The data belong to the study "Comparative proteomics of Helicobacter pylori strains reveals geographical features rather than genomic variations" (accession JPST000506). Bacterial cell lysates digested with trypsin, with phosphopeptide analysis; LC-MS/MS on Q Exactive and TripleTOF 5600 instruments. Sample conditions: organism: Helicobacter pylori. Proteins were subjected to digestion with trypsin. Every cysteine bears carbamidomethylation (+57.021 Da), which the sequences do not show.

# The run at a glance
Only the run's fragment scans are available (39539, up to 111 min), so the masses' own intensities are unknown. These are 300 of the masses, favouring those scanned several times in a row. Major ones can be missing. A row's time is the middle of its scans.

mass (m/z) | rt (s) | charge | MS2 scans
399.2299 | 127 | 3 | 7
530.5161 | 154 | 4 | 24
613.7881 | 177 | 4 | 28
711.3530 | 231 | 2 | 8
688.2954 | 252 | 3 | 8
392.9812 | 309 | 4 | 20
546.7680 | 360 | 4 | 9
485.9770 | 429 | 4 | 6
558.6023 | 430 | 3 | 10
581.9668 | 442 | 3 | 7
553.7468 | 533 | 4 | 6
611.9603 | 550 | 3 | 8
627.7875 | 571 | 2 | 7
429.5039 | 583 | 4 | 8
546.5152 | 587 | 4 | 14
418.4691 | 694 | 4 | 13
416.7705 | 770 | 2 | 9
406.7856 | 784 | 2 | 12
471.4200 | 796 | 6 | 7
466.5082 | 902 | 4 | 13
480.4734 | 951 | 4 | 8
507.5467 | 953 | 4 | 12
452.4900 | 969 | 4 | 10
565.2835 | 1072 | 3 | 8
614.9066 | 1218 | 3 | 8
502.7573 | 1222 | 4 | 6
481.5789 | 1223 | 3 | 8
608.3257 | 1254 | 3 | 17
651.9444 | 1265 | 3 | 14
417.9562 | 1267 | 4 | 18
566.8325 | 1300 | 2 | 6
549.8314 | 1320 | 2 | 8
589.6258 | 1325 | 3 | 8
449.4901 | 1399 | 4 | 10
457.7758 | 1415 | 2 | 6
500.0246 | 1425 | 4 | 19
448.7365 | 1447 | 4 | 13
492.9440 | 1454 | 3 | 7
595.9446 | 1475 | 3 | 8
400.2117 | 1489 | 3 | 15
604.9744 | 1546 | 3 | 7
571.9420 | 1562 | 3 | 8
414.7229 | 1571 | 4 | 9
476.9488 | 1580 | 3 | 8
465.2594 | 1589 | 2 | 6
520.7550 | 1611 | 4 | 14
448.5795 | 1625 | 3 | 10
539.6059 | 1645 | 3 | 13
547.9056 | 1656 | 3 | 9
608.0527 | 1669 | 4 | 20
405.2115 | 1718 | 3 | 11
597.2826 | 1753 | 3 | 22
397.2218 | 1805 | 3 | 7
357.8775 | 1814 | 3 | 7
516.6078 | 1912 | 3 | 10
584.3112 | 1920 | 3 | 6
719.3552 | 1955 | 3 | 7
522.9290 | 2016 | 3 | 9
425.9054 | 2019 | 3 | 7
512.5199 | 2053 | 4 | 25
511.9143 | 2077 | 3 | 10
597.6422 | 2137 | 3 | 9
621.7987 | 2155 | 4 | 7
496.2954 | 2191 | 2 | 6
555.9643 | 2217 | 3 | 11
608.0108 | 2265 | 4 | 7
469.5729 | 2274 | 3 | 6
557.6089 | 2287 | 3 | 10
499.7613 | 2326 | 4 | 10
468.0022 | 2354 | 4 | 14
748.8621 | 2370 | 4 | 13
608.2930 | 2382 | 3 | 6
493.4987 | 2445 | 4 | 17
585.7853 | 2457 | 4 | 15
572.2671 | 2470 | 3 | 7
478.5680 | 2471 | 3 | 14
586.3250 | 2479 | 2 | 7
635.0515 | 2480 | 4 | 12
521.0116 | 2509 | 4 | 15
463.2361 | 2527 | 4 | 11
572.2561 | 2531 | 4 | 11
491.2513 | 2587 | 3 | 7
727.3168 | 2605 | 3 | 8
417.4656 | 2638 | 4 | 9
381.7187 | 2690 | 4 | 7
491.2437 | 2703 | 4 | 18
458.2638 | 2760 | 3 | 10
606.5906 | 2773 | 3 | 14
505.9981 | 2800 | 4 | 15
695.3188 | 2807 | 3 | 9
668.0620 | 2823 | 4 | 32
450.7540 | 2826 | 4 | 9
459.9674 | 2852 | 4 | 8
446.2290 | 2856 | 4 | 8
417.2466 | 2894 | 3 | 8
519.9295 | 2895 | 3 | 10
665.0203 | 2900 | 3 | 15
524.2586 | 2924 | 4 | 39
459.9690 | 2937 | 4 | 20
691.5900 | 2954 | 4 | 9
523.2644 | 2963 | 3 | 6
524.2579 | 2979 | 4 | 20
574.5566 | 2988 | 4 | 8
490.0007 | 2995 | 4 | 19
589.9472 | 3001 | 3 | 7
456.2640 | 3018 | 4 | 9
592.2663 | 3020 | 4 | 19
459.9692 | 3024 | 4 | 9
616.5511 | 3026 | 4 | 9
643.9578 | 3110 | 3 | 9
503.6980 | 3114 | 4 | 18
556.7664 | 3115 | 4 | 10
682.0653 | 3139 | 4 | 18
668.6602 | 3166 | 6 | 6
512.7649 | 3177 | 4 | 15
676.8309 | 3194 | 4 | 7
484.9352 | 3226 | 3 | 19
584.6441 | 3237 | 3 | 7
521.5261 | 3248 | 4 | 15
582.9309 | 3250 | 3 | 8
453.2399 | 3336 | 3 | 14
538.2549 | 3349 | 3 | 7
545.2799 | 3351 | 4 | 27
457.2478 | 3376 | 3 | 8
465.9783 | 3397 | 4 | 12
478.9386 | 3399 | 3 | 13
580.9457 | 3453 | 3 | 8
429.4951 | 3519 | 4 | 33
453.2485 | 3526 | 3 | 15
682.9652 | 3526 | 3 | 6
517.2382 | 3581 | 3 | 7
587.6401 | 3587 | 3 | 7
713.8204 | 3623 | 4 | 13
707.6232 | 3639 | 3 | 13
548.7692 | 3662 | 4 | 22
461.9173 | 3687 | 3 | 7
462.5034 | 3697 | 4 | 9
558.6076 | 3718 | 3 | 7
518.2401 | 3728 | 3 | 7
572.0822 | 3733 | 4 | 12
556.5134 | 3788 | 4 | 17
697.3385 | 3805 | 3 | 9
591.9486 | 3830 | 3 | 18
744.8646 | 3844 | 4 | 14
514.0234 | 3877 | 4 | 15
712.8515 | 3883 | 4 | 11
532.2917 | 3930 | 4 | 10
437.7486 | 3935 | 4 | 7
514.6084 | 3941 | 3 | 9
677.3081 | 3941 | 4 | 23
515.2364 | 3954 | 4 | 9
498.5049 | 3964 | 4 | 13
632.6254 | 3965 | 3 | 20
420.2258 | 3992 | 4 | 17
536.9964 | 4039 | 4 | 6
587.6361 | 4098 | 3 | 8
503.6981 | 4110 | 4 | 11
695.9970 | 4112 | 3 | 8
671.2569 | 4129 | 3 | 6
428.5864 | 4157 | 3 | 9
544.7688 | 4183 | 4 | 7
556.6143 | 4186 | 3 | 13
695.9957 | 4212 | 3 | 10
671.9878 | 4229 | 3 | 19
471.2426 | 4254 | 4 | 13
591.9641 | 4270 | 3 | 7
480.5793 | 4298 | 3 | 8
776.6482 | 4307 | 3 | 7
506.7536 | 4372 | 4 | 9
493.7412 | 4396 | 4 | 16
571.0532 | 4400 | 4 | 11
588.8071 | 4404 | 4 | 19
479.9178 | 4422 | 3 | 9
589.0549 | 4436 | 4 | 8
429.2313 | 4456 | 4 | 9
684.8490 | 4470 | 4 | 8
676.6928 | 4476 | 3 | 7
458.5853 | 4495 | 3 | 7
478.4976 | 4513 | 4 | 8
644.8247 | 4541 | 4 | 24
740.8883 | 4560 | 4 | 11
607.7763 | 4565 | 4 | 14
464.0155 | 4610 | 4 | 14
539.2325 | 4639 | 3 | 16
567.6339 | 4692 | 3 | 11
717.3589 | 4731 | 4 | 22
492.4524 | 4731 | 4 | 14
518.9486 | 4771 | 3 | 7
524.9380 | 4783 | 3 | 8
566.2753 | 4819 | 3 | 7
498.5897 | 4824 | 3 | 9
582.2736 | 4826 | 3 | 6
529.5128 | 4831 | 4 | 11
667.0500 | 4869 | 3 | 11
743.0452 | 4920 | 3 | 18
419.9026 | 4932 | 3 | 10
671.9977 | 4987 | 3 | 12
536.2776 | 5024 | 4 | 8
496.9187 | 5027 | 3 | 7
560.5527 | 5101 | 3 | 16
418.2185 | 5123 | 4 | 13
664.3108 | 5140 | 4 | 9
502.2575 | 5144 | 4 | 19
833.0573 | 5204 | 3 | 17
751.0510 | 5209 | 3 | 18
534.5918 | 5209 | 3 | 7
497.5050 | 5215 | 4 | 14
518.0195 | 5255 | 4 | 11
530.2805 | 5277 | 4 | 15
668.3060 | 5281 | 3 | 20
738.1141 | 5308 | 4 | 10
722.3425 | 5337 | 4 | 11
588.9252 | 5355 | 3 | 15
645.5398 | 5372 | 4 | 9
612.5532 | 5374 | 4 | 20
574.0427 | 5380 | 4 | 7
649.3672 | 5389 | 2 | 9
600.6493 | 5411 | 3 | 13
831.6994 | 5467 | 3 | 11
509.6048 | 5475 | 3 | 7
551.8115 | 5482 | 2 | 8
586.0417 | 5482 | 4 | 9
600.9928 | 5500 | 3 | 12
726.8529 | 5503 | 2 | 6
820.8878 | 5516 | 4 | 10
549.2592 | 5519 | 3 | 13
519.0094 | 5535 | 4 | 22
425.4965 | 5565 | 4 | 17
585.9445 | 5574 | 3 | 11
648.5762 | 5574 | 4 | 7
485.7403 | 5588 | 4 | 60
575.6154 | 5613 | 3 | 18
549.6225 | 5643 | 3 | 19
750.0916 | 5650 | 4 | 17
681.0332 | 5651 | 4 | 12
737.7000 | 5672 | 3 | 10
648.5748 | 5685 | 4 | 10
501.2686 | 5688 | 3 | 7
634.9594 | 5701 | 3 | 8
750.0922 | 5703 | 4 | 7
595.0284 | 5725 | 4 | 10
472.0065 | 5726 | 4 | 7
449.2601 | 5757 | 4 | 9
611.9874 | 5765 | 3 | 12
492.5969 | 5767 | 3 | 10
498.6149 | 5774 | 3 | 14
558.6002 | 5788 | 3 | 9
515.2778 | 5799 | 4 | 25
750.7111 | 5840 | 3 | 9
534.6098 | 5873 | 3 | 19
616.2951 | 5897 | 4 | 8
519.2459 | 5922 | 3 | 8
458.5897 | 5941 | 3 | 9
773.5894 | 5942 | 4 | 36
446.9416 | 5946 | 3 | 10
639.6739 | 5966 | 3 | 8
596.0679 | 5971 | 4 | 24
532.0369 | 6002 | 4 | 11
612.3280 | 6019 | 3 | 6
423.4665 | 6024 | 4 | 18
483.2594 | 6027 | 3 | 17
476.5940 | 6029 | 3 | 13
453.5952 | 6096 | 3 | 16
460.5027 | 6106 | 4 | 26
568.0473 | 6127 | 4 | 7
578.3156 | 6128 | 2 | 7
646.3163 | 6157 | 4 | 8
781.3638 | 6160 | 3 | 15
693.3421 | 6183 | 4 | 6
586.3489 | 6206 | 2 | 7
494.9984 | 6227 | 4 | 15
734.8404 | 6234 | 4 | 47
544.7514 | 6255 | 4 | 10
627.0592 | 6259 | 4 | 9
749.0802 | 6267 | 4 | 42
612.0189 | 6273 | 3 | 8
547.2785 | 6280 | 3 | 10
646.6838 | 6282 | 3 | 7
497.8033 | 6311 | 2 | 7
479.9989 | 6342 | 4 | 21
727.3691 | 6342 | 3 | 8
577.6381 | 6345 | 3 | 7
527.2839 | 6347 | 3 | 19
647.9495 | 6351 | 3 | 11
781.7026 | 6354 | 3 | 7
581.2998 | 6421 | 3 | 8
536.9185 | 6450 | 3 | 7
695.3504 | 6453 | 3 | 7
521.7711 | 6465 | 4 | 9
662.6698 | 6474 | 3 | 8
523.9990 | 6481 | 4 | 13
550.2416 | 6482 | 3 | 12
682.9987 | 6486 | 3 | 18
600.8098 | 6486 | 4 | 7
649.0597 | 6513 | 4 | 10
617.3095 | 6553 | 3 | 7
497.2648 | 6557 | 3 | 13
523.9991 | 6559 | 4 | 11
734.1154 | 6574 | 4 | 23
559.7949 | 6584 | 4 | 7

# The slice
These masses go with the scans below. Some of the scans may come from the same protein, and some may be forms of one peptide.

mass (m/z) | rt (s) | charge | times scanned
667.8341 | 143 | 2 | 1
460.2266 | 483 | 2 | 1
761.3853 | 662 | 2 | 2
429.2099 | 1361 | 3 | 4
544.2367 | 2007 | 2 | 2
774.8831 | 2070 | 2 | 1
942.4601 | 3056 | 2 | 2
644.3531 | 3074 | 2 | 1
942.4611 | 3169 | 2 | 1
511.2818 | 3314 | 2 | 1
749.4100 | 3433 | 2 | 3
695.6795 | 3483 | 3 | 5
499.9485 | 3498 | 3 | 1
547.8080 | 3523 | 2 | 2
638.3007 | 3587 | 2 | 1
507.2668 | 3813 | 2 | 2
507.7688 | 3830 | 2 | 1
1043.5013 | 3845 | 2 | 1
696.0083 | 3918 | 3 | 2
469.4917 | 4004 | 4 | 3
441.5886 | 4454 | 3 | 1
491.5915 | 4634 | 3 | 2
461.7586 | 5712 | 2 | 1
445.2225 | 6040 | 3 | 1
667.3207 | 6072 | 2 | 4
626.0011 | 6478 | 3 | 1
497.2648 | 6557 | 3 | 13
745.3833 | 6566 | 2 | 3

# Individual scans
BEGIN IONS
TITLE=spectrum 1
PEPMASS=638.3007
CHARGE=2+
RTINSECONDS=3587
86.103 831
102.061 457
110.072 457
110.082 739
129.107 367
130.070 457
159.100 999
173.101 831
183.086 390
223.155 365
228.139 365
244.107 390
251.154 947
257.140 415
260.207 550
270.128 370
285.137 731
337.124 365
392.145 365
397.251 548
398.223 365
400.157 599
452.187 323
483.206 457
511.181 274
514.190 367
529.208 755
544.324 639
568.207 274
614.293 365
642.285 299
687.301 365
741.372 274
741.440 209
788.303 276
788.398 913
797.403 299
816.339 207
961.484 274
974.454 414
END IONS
Fragment assignments:
y6 788.398
y4 544.324
y2 260.207
y3 397.251
immonium H 110.072
y7 974.454
Putative peptide: EATWEDFHIK, very high

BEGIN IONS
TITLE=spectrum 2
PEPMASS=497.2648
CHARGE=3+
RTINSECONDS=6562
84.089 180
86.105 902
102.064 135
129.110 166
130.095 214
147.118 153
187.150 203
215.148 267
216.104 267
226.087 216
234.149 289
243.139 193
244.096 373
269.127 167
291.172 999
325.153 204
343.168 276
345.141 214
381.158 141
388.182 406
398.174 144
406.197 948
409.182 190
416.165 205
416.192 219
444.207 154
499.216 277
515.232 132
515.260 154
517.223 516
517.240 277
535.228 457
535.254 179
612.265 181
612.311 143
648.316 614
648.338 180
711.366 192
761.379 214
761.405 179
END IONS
Fragment assignments:
y3 291.172
y4 406.197
y6 648.316
y5-18 517.223
y5 535.228
y4-18 388.182
int(NE) 244.096
y2 234.149
int(NEV) 343.168
int(TN) 216.104
int(NE-18) 226.087
int(TNE) 345.141
b4 416.165
int(NEV-18) 325.153
int(LE) 243.139
b7-18 711.366
y7 761.405
b3-18 269.127
int(TNEV) 444.207
b5 515.260
y1 147.118
b4-18 398.174
Putative peptide: ATNEVLTILEN[+0.9840]GSK, very high

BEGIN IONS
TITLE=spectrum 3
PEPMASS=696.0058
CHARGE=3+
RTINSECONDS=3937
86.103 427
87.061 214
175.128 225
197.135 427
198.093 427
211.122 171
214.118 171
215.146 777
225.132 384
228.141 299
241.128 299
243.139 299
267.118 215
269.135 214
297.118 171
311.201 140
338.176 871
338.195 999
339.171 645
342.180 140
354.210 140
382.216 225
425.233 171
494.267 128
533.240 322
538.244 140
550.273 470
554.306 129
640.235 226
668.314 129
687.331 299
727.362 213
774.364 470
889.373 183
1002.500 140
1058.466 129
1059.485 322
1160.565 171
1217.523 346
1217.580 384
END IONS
Fragment assignments:
y2 338.176
a2 215.146
b3-18 339.171
y4 550.273
y6 774.364
b2-18 225.132
y11 1217.580
y4-17 533.240
y9 1059.485
int(LN) 228.141
b2 243.139
y5 687.331
y1 175.128
y4-17^2 267.118
y7 889.373
y10 1160.565
int(NLGG) 342.180
y8 1002.500
b7-17 668.314
Putative peptide: ELNLGGTAIGTGIN[+0.9840]SHPDYR, very high

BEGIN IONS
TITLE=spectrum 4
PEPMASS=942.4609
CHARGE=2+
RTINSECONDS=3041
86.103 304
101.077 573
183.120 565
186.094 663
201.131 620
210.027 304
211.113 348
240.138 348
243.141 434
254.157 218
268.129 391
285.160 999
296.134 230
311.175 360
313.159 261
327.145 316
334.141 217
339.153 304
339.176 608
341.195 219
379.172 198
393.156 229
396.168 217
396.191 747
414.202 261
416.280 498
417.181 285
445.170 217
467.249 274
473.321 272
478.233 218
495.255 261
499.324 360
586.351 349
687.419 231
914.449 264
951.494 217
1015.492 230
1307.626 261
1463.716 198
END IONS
Fragment assignments:
int(VQG) 285.160
b4-18 396.191
a2 201.131
b3-18 339.176
y4 416.280
y5-64 499.324
y6-64 586.351
b2-18 211.113
y8 914.449
b4 414.202
b5-18 495.255
y9 1015.492
Putative peptide: EVQGVLENTYTSM[+15.9949]GIVK, high

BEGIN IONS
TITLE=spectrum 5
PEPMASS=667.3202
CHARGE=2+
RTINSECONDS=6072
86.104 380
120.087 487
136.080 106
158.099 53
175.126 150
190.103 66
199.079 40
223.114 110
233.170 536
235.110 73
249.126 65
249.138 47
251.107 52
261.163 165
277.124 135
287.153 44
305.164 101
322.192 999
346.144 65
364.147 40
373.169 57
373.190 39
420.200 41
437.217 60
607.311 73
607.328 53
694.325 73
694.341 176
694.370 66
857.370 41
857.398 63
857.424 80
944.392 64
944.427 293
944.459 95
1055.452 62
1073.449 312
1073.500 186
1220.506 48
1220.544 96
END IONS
Fragment assignments:
y2 322.192
a2 233.170
y9 1073.500
b2 261.163
int(FE) 277.124
int(SY-28) 223.114
y2-17 305.164
y8 944.459
y7 857.424
y6 694.370
int(FE-28) 249.126
y3 437.217
y5 607.328
int(SY) 251.107
Putative peptide: IFESYSGLDFR, very high

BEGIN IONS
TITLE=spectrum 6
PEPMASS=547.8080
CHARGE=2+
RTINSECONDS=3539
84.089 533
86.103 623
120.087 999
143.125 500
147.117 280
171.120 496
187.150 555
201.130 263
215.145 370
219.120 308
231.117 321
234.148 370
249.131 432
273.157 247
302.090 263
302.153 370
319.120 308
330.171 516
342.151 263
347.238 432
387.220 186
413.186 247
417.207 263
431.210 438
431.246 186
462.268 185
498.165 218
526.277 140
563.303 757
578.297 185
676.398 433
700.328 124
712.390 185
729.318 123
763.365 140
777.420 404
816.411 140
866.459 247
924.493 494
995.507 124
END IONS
Fragment assignments:
y5 563.303
y6-17^2 330.171
a2 143.125
b2 171.120
y8 924.493
y6 676.398
y3 347.238
y7 777.420
y2 234.148
y1 147.117
int(TDIS) 417.207
y5-18^2 273.157
y4 462.268
y9 995.507
Putative peptide: VAFTITDISK, very high

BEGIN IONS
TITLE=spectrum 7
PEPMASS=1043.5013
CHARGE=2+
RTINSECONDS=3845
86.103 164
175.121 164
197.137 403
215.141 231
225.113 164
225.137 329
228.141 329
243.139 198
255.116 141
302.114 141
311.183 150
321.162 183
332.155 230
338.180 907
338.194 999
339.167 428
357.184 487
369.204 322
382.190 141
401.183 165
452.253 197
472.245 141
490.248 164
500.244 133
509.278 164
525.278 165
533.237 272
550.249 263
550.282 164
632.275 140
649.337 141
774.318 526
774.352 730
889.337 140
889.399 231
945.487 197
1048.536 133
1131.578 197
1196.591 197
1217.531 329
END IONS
Same neutral mass as scan 3, at another charge, but 2 min earlier. The peaks in common include scan 3's b2, y1, y2 and y6.
Fragment assignments:
y2 338.180
y6 774.352
b3 357.184
b3-18 339.167
y11 1217.531
y4-17 533.237
y4 550.249
a2 215.141
y7 889.399
b2 243.139
b4-18 452.253
y2-17 321.162
y1 175.121
b5-18 509.278
Putative peptide: ELNLGGTAIGTGIN[+0.9840]SHPDYR, high

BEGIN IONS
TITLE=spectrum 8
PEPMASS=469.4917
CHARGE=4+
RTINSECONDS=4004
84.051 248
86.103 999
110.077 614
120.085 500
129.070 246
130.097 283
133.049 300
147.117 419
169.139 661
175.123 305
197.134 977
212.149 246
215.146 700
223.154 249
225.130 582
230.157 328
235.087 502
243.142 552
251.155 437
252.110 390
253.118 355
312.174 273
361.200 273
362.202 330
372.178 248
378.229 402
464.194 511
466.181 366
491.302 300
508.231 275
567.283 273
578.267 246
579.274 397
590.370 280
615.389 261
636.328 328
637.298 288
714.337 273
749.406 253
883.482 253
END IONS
Fragment assignments:
a2 215.146
immonium H 110.077
y5^2 225.130
b2 243.142
immonium F 120.085
y1 147.117
b6^2 362.202
Putative peptide: ELQKHSASLLFGDTGSGK, moderate; EIELSCPVANM[+15.9949]GAQLVK, very low

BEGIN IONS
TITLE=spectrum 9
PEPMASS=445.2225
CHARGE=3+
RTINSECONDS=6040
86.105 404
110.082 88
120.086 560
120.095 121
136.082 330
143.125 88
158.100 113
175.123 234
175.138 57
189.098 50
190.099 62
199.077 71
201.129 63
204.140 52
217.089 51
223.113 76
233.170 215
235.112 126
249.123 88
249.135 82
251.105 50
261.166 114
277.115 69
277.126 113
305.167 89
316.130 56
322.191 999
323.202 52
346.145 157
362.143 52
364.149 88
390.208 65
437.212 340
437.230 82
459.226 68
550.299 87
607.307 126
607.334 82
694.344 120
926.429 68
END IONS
Same neutral mass as scan 5, at another charge. Recurring here: scan 5's b2, y2 and y3.
Fragment assignments:
y2 322.191
y3 437.212
y1 175.123
a2 233.170
int(FES-18) 346.145
y5 607.307
y6 694.344
b2 261.166
y2-17 305.167
int(FE-28) 249.123
int(FES) 364.149
y4 550.299
int(SY-28) 223.113
int(FE) 277.115
b4-18 459.226
y8-18 926.429
b3 390.208
int(SY) 251.105
Putative peptide: IFESYSGLDFR, very high

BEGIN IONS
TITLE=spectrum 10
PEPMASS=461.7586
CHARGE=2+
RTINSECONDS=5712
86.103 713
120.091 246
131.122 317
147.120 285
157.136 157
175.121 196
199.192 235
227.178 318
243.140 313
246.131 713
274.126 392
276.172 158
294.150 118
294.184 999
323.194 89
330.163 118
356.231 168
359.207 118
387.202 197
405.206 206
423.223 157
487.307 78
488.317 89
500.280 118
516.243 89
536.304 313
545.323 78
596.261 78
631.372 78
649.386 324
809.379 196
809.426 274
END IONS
Fragment assignments:
y2 294.184
a2 246.131
b2 274.126
y5 649.386
int(LL) 227.178
y4 536.304
y6 809.426
y6^2 405.206
b3 387.202
y2-18 276.172
y3 423.223
a3 359.207
b4 500.280
int(CLLE) 516.243
y5-18 631.372
Putative peptide: LCLLEFK, very high

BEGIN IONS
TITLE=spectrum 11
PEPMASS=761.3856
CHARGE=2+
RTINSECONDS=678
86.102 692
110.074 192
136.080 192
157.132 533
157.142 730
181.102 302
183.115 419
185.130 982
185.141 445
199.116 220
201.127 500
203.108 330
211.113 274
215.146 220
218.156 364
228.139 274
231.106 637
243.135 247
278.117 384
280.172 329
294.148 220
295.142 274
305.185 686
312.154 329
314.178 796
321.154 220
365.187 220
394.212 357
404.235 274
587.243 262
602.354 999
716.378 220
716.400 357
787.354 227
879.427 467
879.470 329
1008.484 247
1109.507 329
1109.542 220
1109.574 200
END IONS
Fragment assignments:
y6 602.354
b2 185.130
b3 314.178
y3 305.185
a2 157.132
y2-17 201.127
int(YN) 278.117
y2 218.156
y7 716.400
y8 879.470
y4 404.235
int(LE) 243.135
y9 1008.484
y10 1109.542
Putative peptide: ALEVTEYNPTVSAK, low; AIEVTEYNPTVSAK, low

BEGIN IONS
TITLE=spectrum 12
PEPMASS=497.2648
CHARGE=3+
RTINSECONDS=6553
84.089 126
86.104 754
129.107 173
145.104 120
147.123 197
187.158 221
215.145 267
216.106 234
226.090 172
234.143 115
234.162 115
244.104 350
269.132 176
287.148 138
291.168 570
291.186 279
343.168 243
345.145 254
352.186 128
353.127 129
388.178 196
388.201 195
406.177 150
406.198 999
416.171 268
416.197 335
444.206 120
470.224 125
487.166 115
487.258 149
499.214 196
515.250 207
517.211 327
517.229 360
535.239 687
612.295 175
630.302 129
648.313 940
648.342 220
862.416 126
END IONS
The same precursor as scan 2 and at about the same time. Recurring here: scan 2's b4, b5, y2, y3, y4, y5 and y6.
Fragment assignments:
y4 406.198
y6 648.313
y5 535.239
y3 291.168
y5-18 517.229
b4 416.171
int(TNE) 345.145
int(NEV) 343.168
b5 515.250
y4-18 388.178
b3-18 269.132
a5 487.258
y6-18 630.302
a2 145.104
int(TNEV) 444.206
y2 234.143
Putative peptide: ATNEVLTILEN[+0.9840]GSK, very high

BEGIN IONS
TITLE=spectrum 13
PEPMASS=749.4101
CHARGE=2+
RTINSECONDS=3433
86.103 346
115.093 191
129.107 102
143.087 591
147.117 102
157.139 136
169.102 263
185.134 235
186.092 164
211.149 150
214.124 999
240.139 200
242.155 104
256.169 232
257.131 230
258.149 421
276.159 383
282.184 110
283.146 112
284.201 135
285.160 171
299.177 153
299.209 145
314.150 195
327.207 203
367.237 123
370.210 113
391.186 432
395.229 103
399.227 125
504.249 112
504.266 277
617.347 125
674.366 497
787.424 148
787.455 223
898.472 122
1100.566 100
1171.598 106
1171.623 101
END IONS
Fragment assignments:
b3 214.124
b2 143.087
y6 674.366
y3 391.186
y2-18 258.149
y2 276.159
y4 504.266
int(AAL) 256.169
int(ANA) 257.131
y7 787.455
b4 327.207
int(NAQ) 314.150
int(AN) 186.092
int(LAN) 299.177
a4 299.209
int(LGL) 284.201
int(GLID) 399.227
y5 617.347
y8-17 898.472
int(ALAN) 370.210
int(QL) 242.155
y1 147.117
y11 1171.623
y10 1100.566
Putative peptide: AAALANAQLGLIDEK, very high

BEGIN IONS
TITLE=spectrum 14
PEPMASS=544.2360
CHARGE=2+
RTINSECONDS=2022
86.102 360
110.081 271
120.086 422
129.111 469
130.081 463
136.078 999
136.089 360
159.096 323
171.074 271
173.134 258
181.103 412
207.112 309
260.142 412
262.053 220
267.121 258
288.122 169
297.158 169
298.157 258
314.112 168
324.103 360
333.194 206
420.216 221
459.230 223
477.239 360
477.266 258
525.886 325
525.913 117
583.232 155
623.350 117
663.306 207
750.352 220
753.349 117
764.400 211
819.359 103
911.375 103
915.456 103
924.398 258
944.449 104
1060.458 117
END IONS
Fragment assignments:
immonium Y 136.078
y1-17 130.081
b2 324.103
y4 477.239
y7 924.398
y4-18 459.230
y3 420.216
y6 764.400
y5 663.306
y2 333.194
Putative peptide: YCTWGSWK, very high

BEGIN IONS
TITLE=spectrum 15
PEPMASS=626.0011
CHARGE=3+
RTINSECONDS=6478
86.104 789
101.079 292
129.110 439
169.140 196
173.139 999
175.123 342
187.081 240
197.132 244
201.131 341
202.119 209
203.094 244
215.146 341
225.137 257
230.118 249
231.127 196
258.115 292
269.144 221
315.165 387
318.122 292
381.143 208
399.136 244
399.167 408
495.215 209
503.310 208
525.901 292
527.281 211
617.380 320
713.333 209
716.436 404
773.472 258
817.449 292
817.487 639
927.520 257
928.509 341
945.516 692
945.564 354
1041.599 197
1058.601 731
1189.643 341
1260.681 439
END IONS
Fragment assignments:
y9 1058.601
y7 817.487
immonium R 129.110
y11 1260.681
y6 716.436
int(TVN) 315.165
y8 945.564
y1 175.123
b2 201.131
y8-17 928.509
y10 1189.643
y5 617.380
y8-18 927.520
y4 503.310
y9-17 1041.599
Putative peptide: SIQTADAMLQTVNSLKR, very high

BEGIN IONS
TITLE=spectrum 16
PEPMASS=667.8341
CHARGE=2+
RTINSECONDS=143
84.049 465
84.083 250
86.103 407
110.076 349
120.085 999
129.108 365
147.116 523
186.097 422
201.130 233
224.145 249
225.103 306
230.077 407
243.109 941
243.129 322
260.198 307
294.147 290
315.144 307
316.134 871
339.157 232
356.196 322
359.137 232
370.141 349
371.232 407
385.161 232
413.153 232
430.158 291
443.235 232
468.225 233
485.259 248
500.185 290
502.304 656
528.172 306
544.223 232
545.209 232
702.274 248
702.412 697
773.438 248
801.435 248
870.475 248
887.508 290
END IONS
Fragment assignments:
b3-17 316.134
y6 702.412
y4 502.304
y1 147.116
y3-17 371.232
int(LNQ) 356.196
y2 260.198
b3-18 315.144
b4-18 430.158
y8 887.508
immonium K-17 84.083
b7-18 702.274
y8-17 870.475
y4-17 485.259
y7 773.438
int(SLNQ) 443.235
b5-18 544.223
b5-17 545.209
Putative peptide: QGFDNASLNQIK, very high

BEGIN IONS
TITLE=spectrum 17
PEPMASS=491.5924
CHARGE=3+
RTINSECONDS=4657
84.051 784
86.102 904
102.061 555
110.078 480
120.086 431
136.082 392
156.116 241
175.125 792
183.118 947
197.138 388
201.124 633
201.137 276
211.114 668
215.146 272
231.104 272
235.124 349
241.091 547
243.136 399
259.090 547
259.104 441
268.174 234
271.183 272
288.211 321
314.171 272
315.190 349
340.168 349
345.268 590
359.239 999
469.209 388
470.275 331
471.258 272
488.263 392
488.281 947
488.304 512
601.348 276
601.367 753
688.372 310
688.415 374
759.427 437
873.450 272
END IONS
Fragment assignments:
y3 359.239
y4 488.281
y1 175.125
y5 601.367
b2-18 211.114
a2 201.124
y7 759.427
b4-18 469.209
y6 688.415
y4-18 470.275
y2 288.211
y2-17 271.183
int(IEA) 314.171
y4-17 471.258
y8 873.450
Putative peptide: EVEEINASIEALR, very high

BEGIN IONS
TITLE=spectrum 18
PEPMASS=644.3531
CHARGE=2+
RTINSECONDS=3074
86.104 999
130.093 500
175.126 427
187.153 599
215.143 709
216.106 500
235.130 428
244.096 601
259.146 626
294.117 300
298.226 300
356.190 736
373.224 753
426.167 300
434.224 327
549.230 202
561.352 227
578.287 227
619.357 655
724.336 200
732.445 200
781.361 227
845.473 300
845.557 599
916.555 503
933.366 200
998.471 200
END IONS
Fragment assignments:
y3 373.224
y3-17 356.190
y5 619.357
y2-17 259.146
b2 244.096
y7 845.557
y8 916.555
a2 216.106
y1 175.126
b4-17 426.167
y6 732.445
Putative peptide: NEQAIIFVPTR, very high

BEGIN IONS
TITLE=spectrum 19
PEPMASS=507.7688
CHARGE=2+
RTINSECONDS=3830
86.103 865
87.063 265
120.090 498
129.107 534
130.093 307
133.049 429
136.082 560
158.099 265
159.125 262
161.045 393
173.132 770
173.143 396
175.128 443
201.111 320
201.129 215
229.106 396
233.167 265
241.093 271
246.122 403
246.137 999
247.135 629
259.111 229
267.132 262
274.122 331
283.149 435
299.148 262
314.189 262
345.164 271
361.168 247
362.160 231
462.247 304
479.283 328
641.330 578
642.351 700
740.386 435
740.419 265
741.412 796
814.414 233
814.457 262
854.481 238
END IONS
Fragment assignments:
y6 isotope 741.412
y5 641.330
a2 246.122
b2 274.122
y1-17 158.099
y6 740.419
y3-17 314.189
Putative peptide: CLVYFGVR via the M+1 peak, moderate

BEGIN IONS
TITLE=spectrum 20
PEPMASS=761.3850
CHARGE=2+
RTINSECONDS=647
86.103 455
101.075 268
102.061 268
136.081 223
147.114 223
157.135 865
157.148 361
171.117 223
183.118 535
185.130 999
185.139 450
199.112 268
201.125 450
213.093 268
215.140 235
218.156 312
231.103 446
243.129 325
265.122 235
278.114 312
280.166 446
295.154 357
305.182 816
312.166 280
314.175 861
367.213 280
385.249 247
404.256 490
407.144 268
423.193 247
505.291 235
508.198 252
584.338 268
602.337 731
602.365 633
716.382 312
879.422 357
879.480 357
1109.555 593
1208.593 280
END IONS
Fragment assignments:
b2 185.130
a2 157.135
b3 314.175
y3 305.182
y6 602.337
y10 1109.555
y4 404.256
y2-17 201.125
int(TE) 231.103
y8 879.480
y2 218.156
int(YN) 278.114
y7 716.382
y11 1208.593
int(TE-18) 213.093
int(PT) 199.112
y6-18 584.338
y5 505.291
y1 147.114
int(PT-28) 171.117
Putative peptide: ALEVTEYNPTVSAK, low; AIEVTEYNPTVSAK, low

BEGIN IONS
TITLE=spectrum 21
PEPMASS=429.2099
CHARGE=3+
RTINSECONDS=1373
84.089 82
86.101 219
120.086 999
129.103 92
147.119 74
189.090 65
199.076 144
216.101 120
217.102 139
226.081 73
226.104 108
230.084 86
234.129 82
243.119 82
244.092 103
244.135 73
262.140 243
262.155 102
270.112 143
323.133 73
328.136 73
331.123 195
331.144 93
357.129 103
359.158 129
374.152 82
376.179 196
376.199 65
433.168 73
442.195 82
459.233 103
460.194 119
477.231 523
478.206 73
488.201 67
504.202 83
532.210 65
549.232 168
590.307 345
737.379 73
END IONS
Fragment assignments:
y4 477.231
y5 590.307
y2 262.140
y3 376.179
int(SEN) 331.123
b5 549.232
b3-18 270.112
y3-17 359.158
y4-17 460.194
y4-18 459.233
y1-18 129.103
y2-18 244.135
y6 737.379
b5-17 532.210
Putative peptide: ASENFFITNDK, very high

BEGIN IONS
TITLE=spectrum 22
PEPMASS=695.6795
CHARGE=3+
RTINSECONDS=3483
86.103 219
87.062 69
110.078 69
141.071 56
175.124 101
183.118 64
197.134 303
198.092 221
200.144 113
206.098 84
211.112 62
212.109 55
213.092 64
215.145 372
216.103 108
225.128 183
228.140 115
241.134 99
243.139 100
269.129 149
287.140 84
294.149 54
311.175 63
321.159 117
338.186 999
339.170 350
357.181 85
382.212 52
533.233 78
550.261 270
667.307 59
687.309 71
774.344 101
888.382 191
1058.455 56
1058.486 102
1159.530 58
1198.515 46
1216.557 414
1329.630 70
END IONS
Against scan 7, this peptide measures about 0.97 Da lighter. The peaks in common include that scan's b2, b3, y1, y2, y4 and y6. Shifted by that mass: that scan's y11 to 1216.557.
Fragment assignments:
y2 338.186
y11 1216.557
a2 215.145
b3-18 339.170
y4 550.261
y7 888.382
b2-18 225.128
y2-17 321.159
y9 1058.486
y1 175.124
y6 774.344
b2 243.139
b3 357.181
y4-17 533.233
y5 687.309
y12 1329.630
b7-18 667.307
y10 1159.530
y11-18 1198.515
Putative peptide: ELNLGGTAIGTGINSHPDYR, very high

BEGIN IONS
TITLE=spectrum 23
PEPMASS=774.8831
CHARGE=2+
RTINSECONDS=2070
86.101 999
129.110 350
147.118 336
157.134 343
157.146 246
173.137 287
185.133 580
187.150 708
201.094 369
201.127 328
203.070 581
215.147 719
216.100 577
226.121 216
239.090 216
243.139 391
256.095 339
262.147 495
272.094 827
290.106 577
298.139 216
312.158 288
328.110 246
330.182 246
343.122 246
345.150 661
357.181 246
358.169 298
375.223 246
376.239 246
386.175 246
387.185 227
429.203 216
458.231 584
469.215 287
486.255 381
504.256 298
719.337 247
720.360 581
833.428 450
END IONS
Fragment assignments:
int(SDS-18) 272.094
y6 720.360
b2 185.133
int(SDS) 290.106
y2 262.147
y7 833.428
y4-18 486.255
a2 157.134
y1 147.118
int(EID) 358.169
y4 504.256
y3 375.223
b4 387.185
Putative peptide: IASDSLEISQ[+0.9840]EIDK, high

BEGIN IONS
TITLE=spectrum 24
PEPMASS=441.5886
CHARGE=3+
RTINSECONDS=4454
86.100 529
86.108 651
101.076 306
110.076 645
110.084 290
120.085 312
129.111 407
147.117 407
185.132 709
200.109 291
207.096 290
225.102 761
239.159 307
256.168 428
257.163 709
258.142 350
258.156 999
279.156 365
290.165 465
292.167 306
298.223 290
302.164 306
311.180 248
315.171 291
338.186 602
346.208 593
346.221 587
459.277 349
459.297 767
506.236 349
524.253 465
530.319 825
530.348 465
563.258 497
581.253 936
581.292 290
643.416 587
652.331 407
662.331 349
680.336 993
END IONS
Fragment assignments:
b7 680.336
b6 581.253
y5 530.319
y4 459.297
b2 225.102
int(IA) 185.132
y5-17^2 257.163
a1 110.076
b3 338.186
y3 346.208
y6 643.416
b6-18 563.258
b5 524.253
int(ALA) 256.168
y1 147.117
y2-17 258.142
b5-18 506.236
b7-18 662.331
b2-18 207.096
Putative peptide: HSIADGVIALAQK, very high

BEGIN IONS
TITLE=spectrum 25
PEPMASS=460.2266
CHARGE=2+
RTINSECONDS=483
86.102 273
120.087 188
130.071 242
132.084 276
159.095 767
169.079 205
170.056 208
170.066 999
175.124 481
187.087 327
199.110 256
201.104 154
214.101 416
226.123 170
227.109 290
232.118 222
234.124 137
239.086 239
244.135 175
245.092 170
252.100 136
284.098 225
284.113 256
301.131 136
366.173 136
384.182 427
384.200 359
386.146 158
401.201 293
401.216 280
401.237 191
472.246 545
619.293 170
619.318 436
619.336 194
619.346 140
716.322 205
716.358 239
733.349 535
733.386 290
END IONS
Fragment assignments:
a1 159.095
y4 472.246
y6 733.349
y1 175.124
y5 619.318
y3-17 384.182
y3 401.216
b2-17 284.098
y6-17 716.322
b2 301.131
Putative peptide: WNFAPER, very high

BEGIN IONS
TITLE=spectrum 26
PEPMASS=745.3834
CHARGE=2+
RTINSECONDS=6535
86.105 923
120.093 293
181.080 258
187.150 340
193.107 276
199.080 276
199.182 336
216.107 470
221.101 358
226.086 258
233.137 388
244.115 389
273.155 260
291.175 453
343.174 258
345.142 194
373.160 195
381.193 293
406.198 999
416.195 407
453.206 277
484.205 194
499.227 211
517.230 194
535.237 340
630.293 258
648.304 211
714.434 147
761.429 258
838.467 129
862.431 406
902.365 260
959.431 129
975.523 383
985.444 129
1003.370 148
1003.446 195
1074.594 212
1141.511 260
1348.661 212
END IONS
Same neutral mass as scan 2, at another charge and at about the same time. Shared peaks include that scan's y3, y4, y5 and y6.
Fragment assignments:
y4 406.198
y3 291.175
y8 862.431
y9 975.523
y5 535.237
y7^2 381.193
y3-18 273.155
y6-18 630.293
y7 761.429
y10 1074.594
y6 648.304
int(TNE) 345.142
y5-18 517.230
Putative peptide: ATNEVLTILEN[+0.9840]GSK, very high

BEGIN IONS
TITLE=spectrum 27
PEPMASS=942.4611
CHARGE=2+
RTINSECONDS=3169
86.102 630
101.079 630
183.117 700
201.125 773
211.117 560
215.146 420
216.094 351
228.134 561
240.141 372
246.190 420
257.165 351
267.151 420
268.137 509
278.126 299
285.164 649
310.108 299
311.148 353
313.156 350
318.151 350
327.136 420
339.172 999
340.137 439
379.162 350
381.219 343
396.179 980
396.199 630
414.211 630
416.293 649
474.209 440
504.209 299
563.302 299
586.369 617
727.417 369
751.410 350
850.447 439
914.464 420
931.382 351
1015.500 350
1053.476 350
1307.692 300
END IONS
Same precursor as scan 4, but 2 min later. Recurring here: that scan's b4, y8 and y9.
Fragment assignments:
b3-18 339.172
b4-18 396.179
a2 201.125
y4 416.293
int(VQG) 285.164
b4 414.211
y6-64 586.369
b2-18 211.117
b3-17 340.137
y2 246.190
y8 914.464
int(M[+15.9949]GI) 318.151
int(NTY) 379.162
y7 751.410
y9 1015.500
y12-64 1307.692
y5 563.302
Putative peptide: EVQGVLENTYTSM[+15.9949]GIVK, high

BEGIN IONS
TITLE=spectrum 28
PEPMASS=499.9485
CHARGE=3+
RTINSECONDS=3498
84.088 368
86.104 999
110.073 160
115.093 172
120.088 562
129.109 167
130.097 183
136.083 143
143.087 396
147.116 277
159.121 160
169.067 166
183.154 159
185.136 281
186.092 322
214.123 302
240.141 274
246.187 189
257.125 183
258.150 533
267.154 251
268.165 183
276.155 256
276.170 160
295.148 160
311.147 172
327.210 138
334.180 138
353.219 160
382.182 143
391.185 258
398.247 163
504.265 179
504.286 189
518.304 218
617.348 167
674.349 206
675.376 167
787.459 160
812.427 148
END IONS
Same neutral mass as scan 13, at another charge. Recurring here: scan 13's b3, b4, y1, y2, y3, y4, y5 and y7.
Fragment assignments:
y2-18 258.150
b2 143.087
b3 214.123
y1 147.116
y3 391.185
y2 276.155
y6 674.349
int(ANA) 257.125
y4 504.265
y5 617.348
b5 398.247
y7 787.459
b4 327.210
Putative peptide: AAALANAQLGLIDEK, very high

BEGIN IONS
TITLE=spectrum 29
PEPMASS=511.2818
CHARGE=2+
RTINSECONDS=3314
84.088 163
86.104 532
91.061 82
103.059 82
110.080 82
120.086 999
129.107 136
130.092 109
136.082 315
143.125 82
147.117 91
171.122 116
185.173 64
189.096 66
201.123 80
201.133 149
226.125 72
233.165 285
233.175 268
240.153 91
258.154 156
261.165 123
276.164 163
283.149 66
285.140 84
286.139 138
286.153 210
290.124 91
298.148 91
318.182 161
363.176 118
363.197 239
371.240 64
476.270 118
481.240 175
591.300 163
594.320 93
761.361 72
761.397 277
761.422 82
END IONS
Fragment assignments:
a1 120.086
a2 233.165
y7 761.397
y3 363.197
y2 276.164
y5 591.300
b3 318.182
y2-18 258.154
int(GID) 286.139
y1-18 129.107
b2 261.165
y4 476.270
y1-17 130.092
y1 147.117
Putative peptide: FIGIDISEK, very high

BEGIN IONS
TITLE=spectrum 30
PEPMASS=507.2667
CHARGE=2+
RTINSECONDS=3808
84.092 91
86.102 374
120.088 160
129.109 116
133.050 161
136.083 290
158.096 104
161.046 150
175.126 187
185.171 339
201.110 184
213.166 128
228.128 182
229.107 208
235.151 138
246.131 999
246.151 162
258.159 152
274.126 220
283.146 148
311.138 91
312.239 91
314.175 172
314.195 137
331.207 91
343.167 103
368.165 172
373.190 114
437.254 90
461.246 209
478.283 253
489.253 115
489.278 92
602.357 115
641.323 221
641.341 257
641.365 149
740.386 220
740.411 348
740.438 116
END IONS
Fragment assignments:
a2 246.131
y6 740.411
y5 641.341
y4 478.283
b2 274.126
y4-17 461.246
y3-17 314.175
int(YFG) 368.165
b3 373.190
y1-17 158.096
y3 331.207
Putative peptide: CLVYFGVR, very high

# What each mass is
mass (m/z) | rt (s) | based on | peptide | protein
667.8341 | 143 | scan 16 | QGFDNASLNQIK | SH3 domain-containing protein (A0A7K1NZ34)
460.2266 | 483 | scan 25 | WNFAPER | Methyltransferase (A0AAX0RIU9)
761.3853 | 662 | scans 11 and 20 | ALEVTEYNPTVSAK (I or L uncertain) | Arginase (A0AB36KDH7)
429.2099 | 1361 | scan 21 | ASENFFITNDK | aspA
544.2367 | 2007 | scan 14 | YCTWGSWK | Methyltransferase (A0AAX0RIU9)
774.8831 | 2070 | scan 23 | IASDSLEISQ[+0.9840]EIDK | Methyl-accepting chemotaxis protein (A0AB37UXN8)
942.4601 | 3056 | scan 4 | EVQGVLENTYTSM[+15.9949]GIVK | Methyl-accepting chemotaxis protein (A0AB37UXN8)
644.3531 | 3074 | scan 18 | NEQAIIFVPTR | priA
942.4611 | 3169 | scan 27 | EVQGVLENTYTSM[+15.9949]GIVK | Methyl-accepting chemotaxis protein (A0AB37UXN8)
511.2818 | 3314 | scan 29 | FIGIDISEK | Methyltransferase (A0AAX0RIU9)
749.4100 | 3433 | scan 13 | AAALANAQLGLIDEK | a variant or close relative of aspA
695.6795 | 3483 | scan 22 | ELNLGGTAIGTGINSHPDYR | aspA
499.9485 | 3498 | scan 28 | AAALANAQLGLIDEK | a variant or close relative of aspA
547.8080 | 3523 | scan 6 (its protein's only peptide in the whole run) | VAFTITDISK | Lipid A deacylase LpxR family protein (A0AB37V1S1) (rests on one peptide)
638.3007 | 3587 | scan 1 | EATWEDFHIK | a variant or close relative of SH3 domain-containing protein (A0A7K1NZ34)
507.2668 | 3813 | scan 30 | CLVYFGVR | Arginase (A0AB36KDH7)
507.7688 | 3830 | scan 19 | CLVYFGVR via the M+1 peak (uncertain) | Arginase (A0AB36KDH7), if the peptide is right
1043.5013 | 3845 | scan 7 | ELNLGGTAIGTGIN[+0.9840]SHPDYR | aspA
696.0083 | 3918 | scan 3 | ELNLGGTAIGTGIN[+0.9840]SHPDYR | aspA
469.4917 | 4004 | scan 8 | ELQKHSASLLFGDTGSGK (uncertain) | priA, if the peptide is right
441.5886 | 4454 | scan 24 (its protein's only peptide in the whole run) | HSIADGVIALAQK | DUF374 domain-containing protein (A0AAD1DCL4) (rests on one peptide)
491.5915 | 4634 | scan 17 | EVEEINASIEALR | Methyl-accepting chemotaxis protein (A0AB37UXN8)
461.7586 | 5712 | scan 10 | LCLLEFK | priA
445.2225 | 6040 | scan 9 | IFESYSGLDFR | Methyl-accepting chemotaxis protein (A0AB37UXN8)
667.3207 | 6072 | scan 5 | IFESYSGLDFR | Methyl-accepting chemotaxis protein (A0AB37UXN8)
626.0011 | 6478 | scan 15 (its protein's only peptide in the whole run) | SIQTADAMLQTVNSLKR | flgG (rests on one peptide)
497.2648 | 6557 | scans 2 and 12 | ATNEVLTILEN[+0.9840]GSK | a variant or close relative of Methyl-accepting chemotaxis protein (A0AB37UXN8)
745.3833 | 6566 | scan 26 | ATNEVLTILEN[+0.9840]GSK | a variant or close relative of Methyl-accepting chemotaxis protein (A0AB37UXN8)

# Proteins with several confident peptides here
- Scans 1 and 16: 2 peptides of SH3 domain-containing protein (F7218_02150, A0A7K1NZ34) or of its close relatives.
- Scans 2, 4, 5, 9, 12, 17, 23, 26 and 27: 5 peptides of Methyl-accepting chemotaxis protein (EC547_07310, A0AB37UXN8) or of its close relatives.
- Scans 3, 7, 13, 21, 22 and 28: 3 peptides of Aspartate ammonia-lyase (aspA, P56149) or of its close relatives.
- Scans 10 and 18: 2 peptides of Replication restart protein PriA (priA, A0AB74KKF1). These scans cover residues 318-328 and 531-537 of its 619 residues. Scan 8 may belong here too.
- Scans 11, 20 and 30: 2 peptides of Arginase (B0X41_01800, A0AB36KDH7). These scans cover residues 178-185 and 276-289 of its 322 residues. Scan 19 may belong here too.
- Scans 14, 25 and 29: 3 peptides of Methyltransferase (BB432_03735, A0AAX0RIU9). These scans cover residues 234-241, 287-293 and 344-352 of its 372 residues.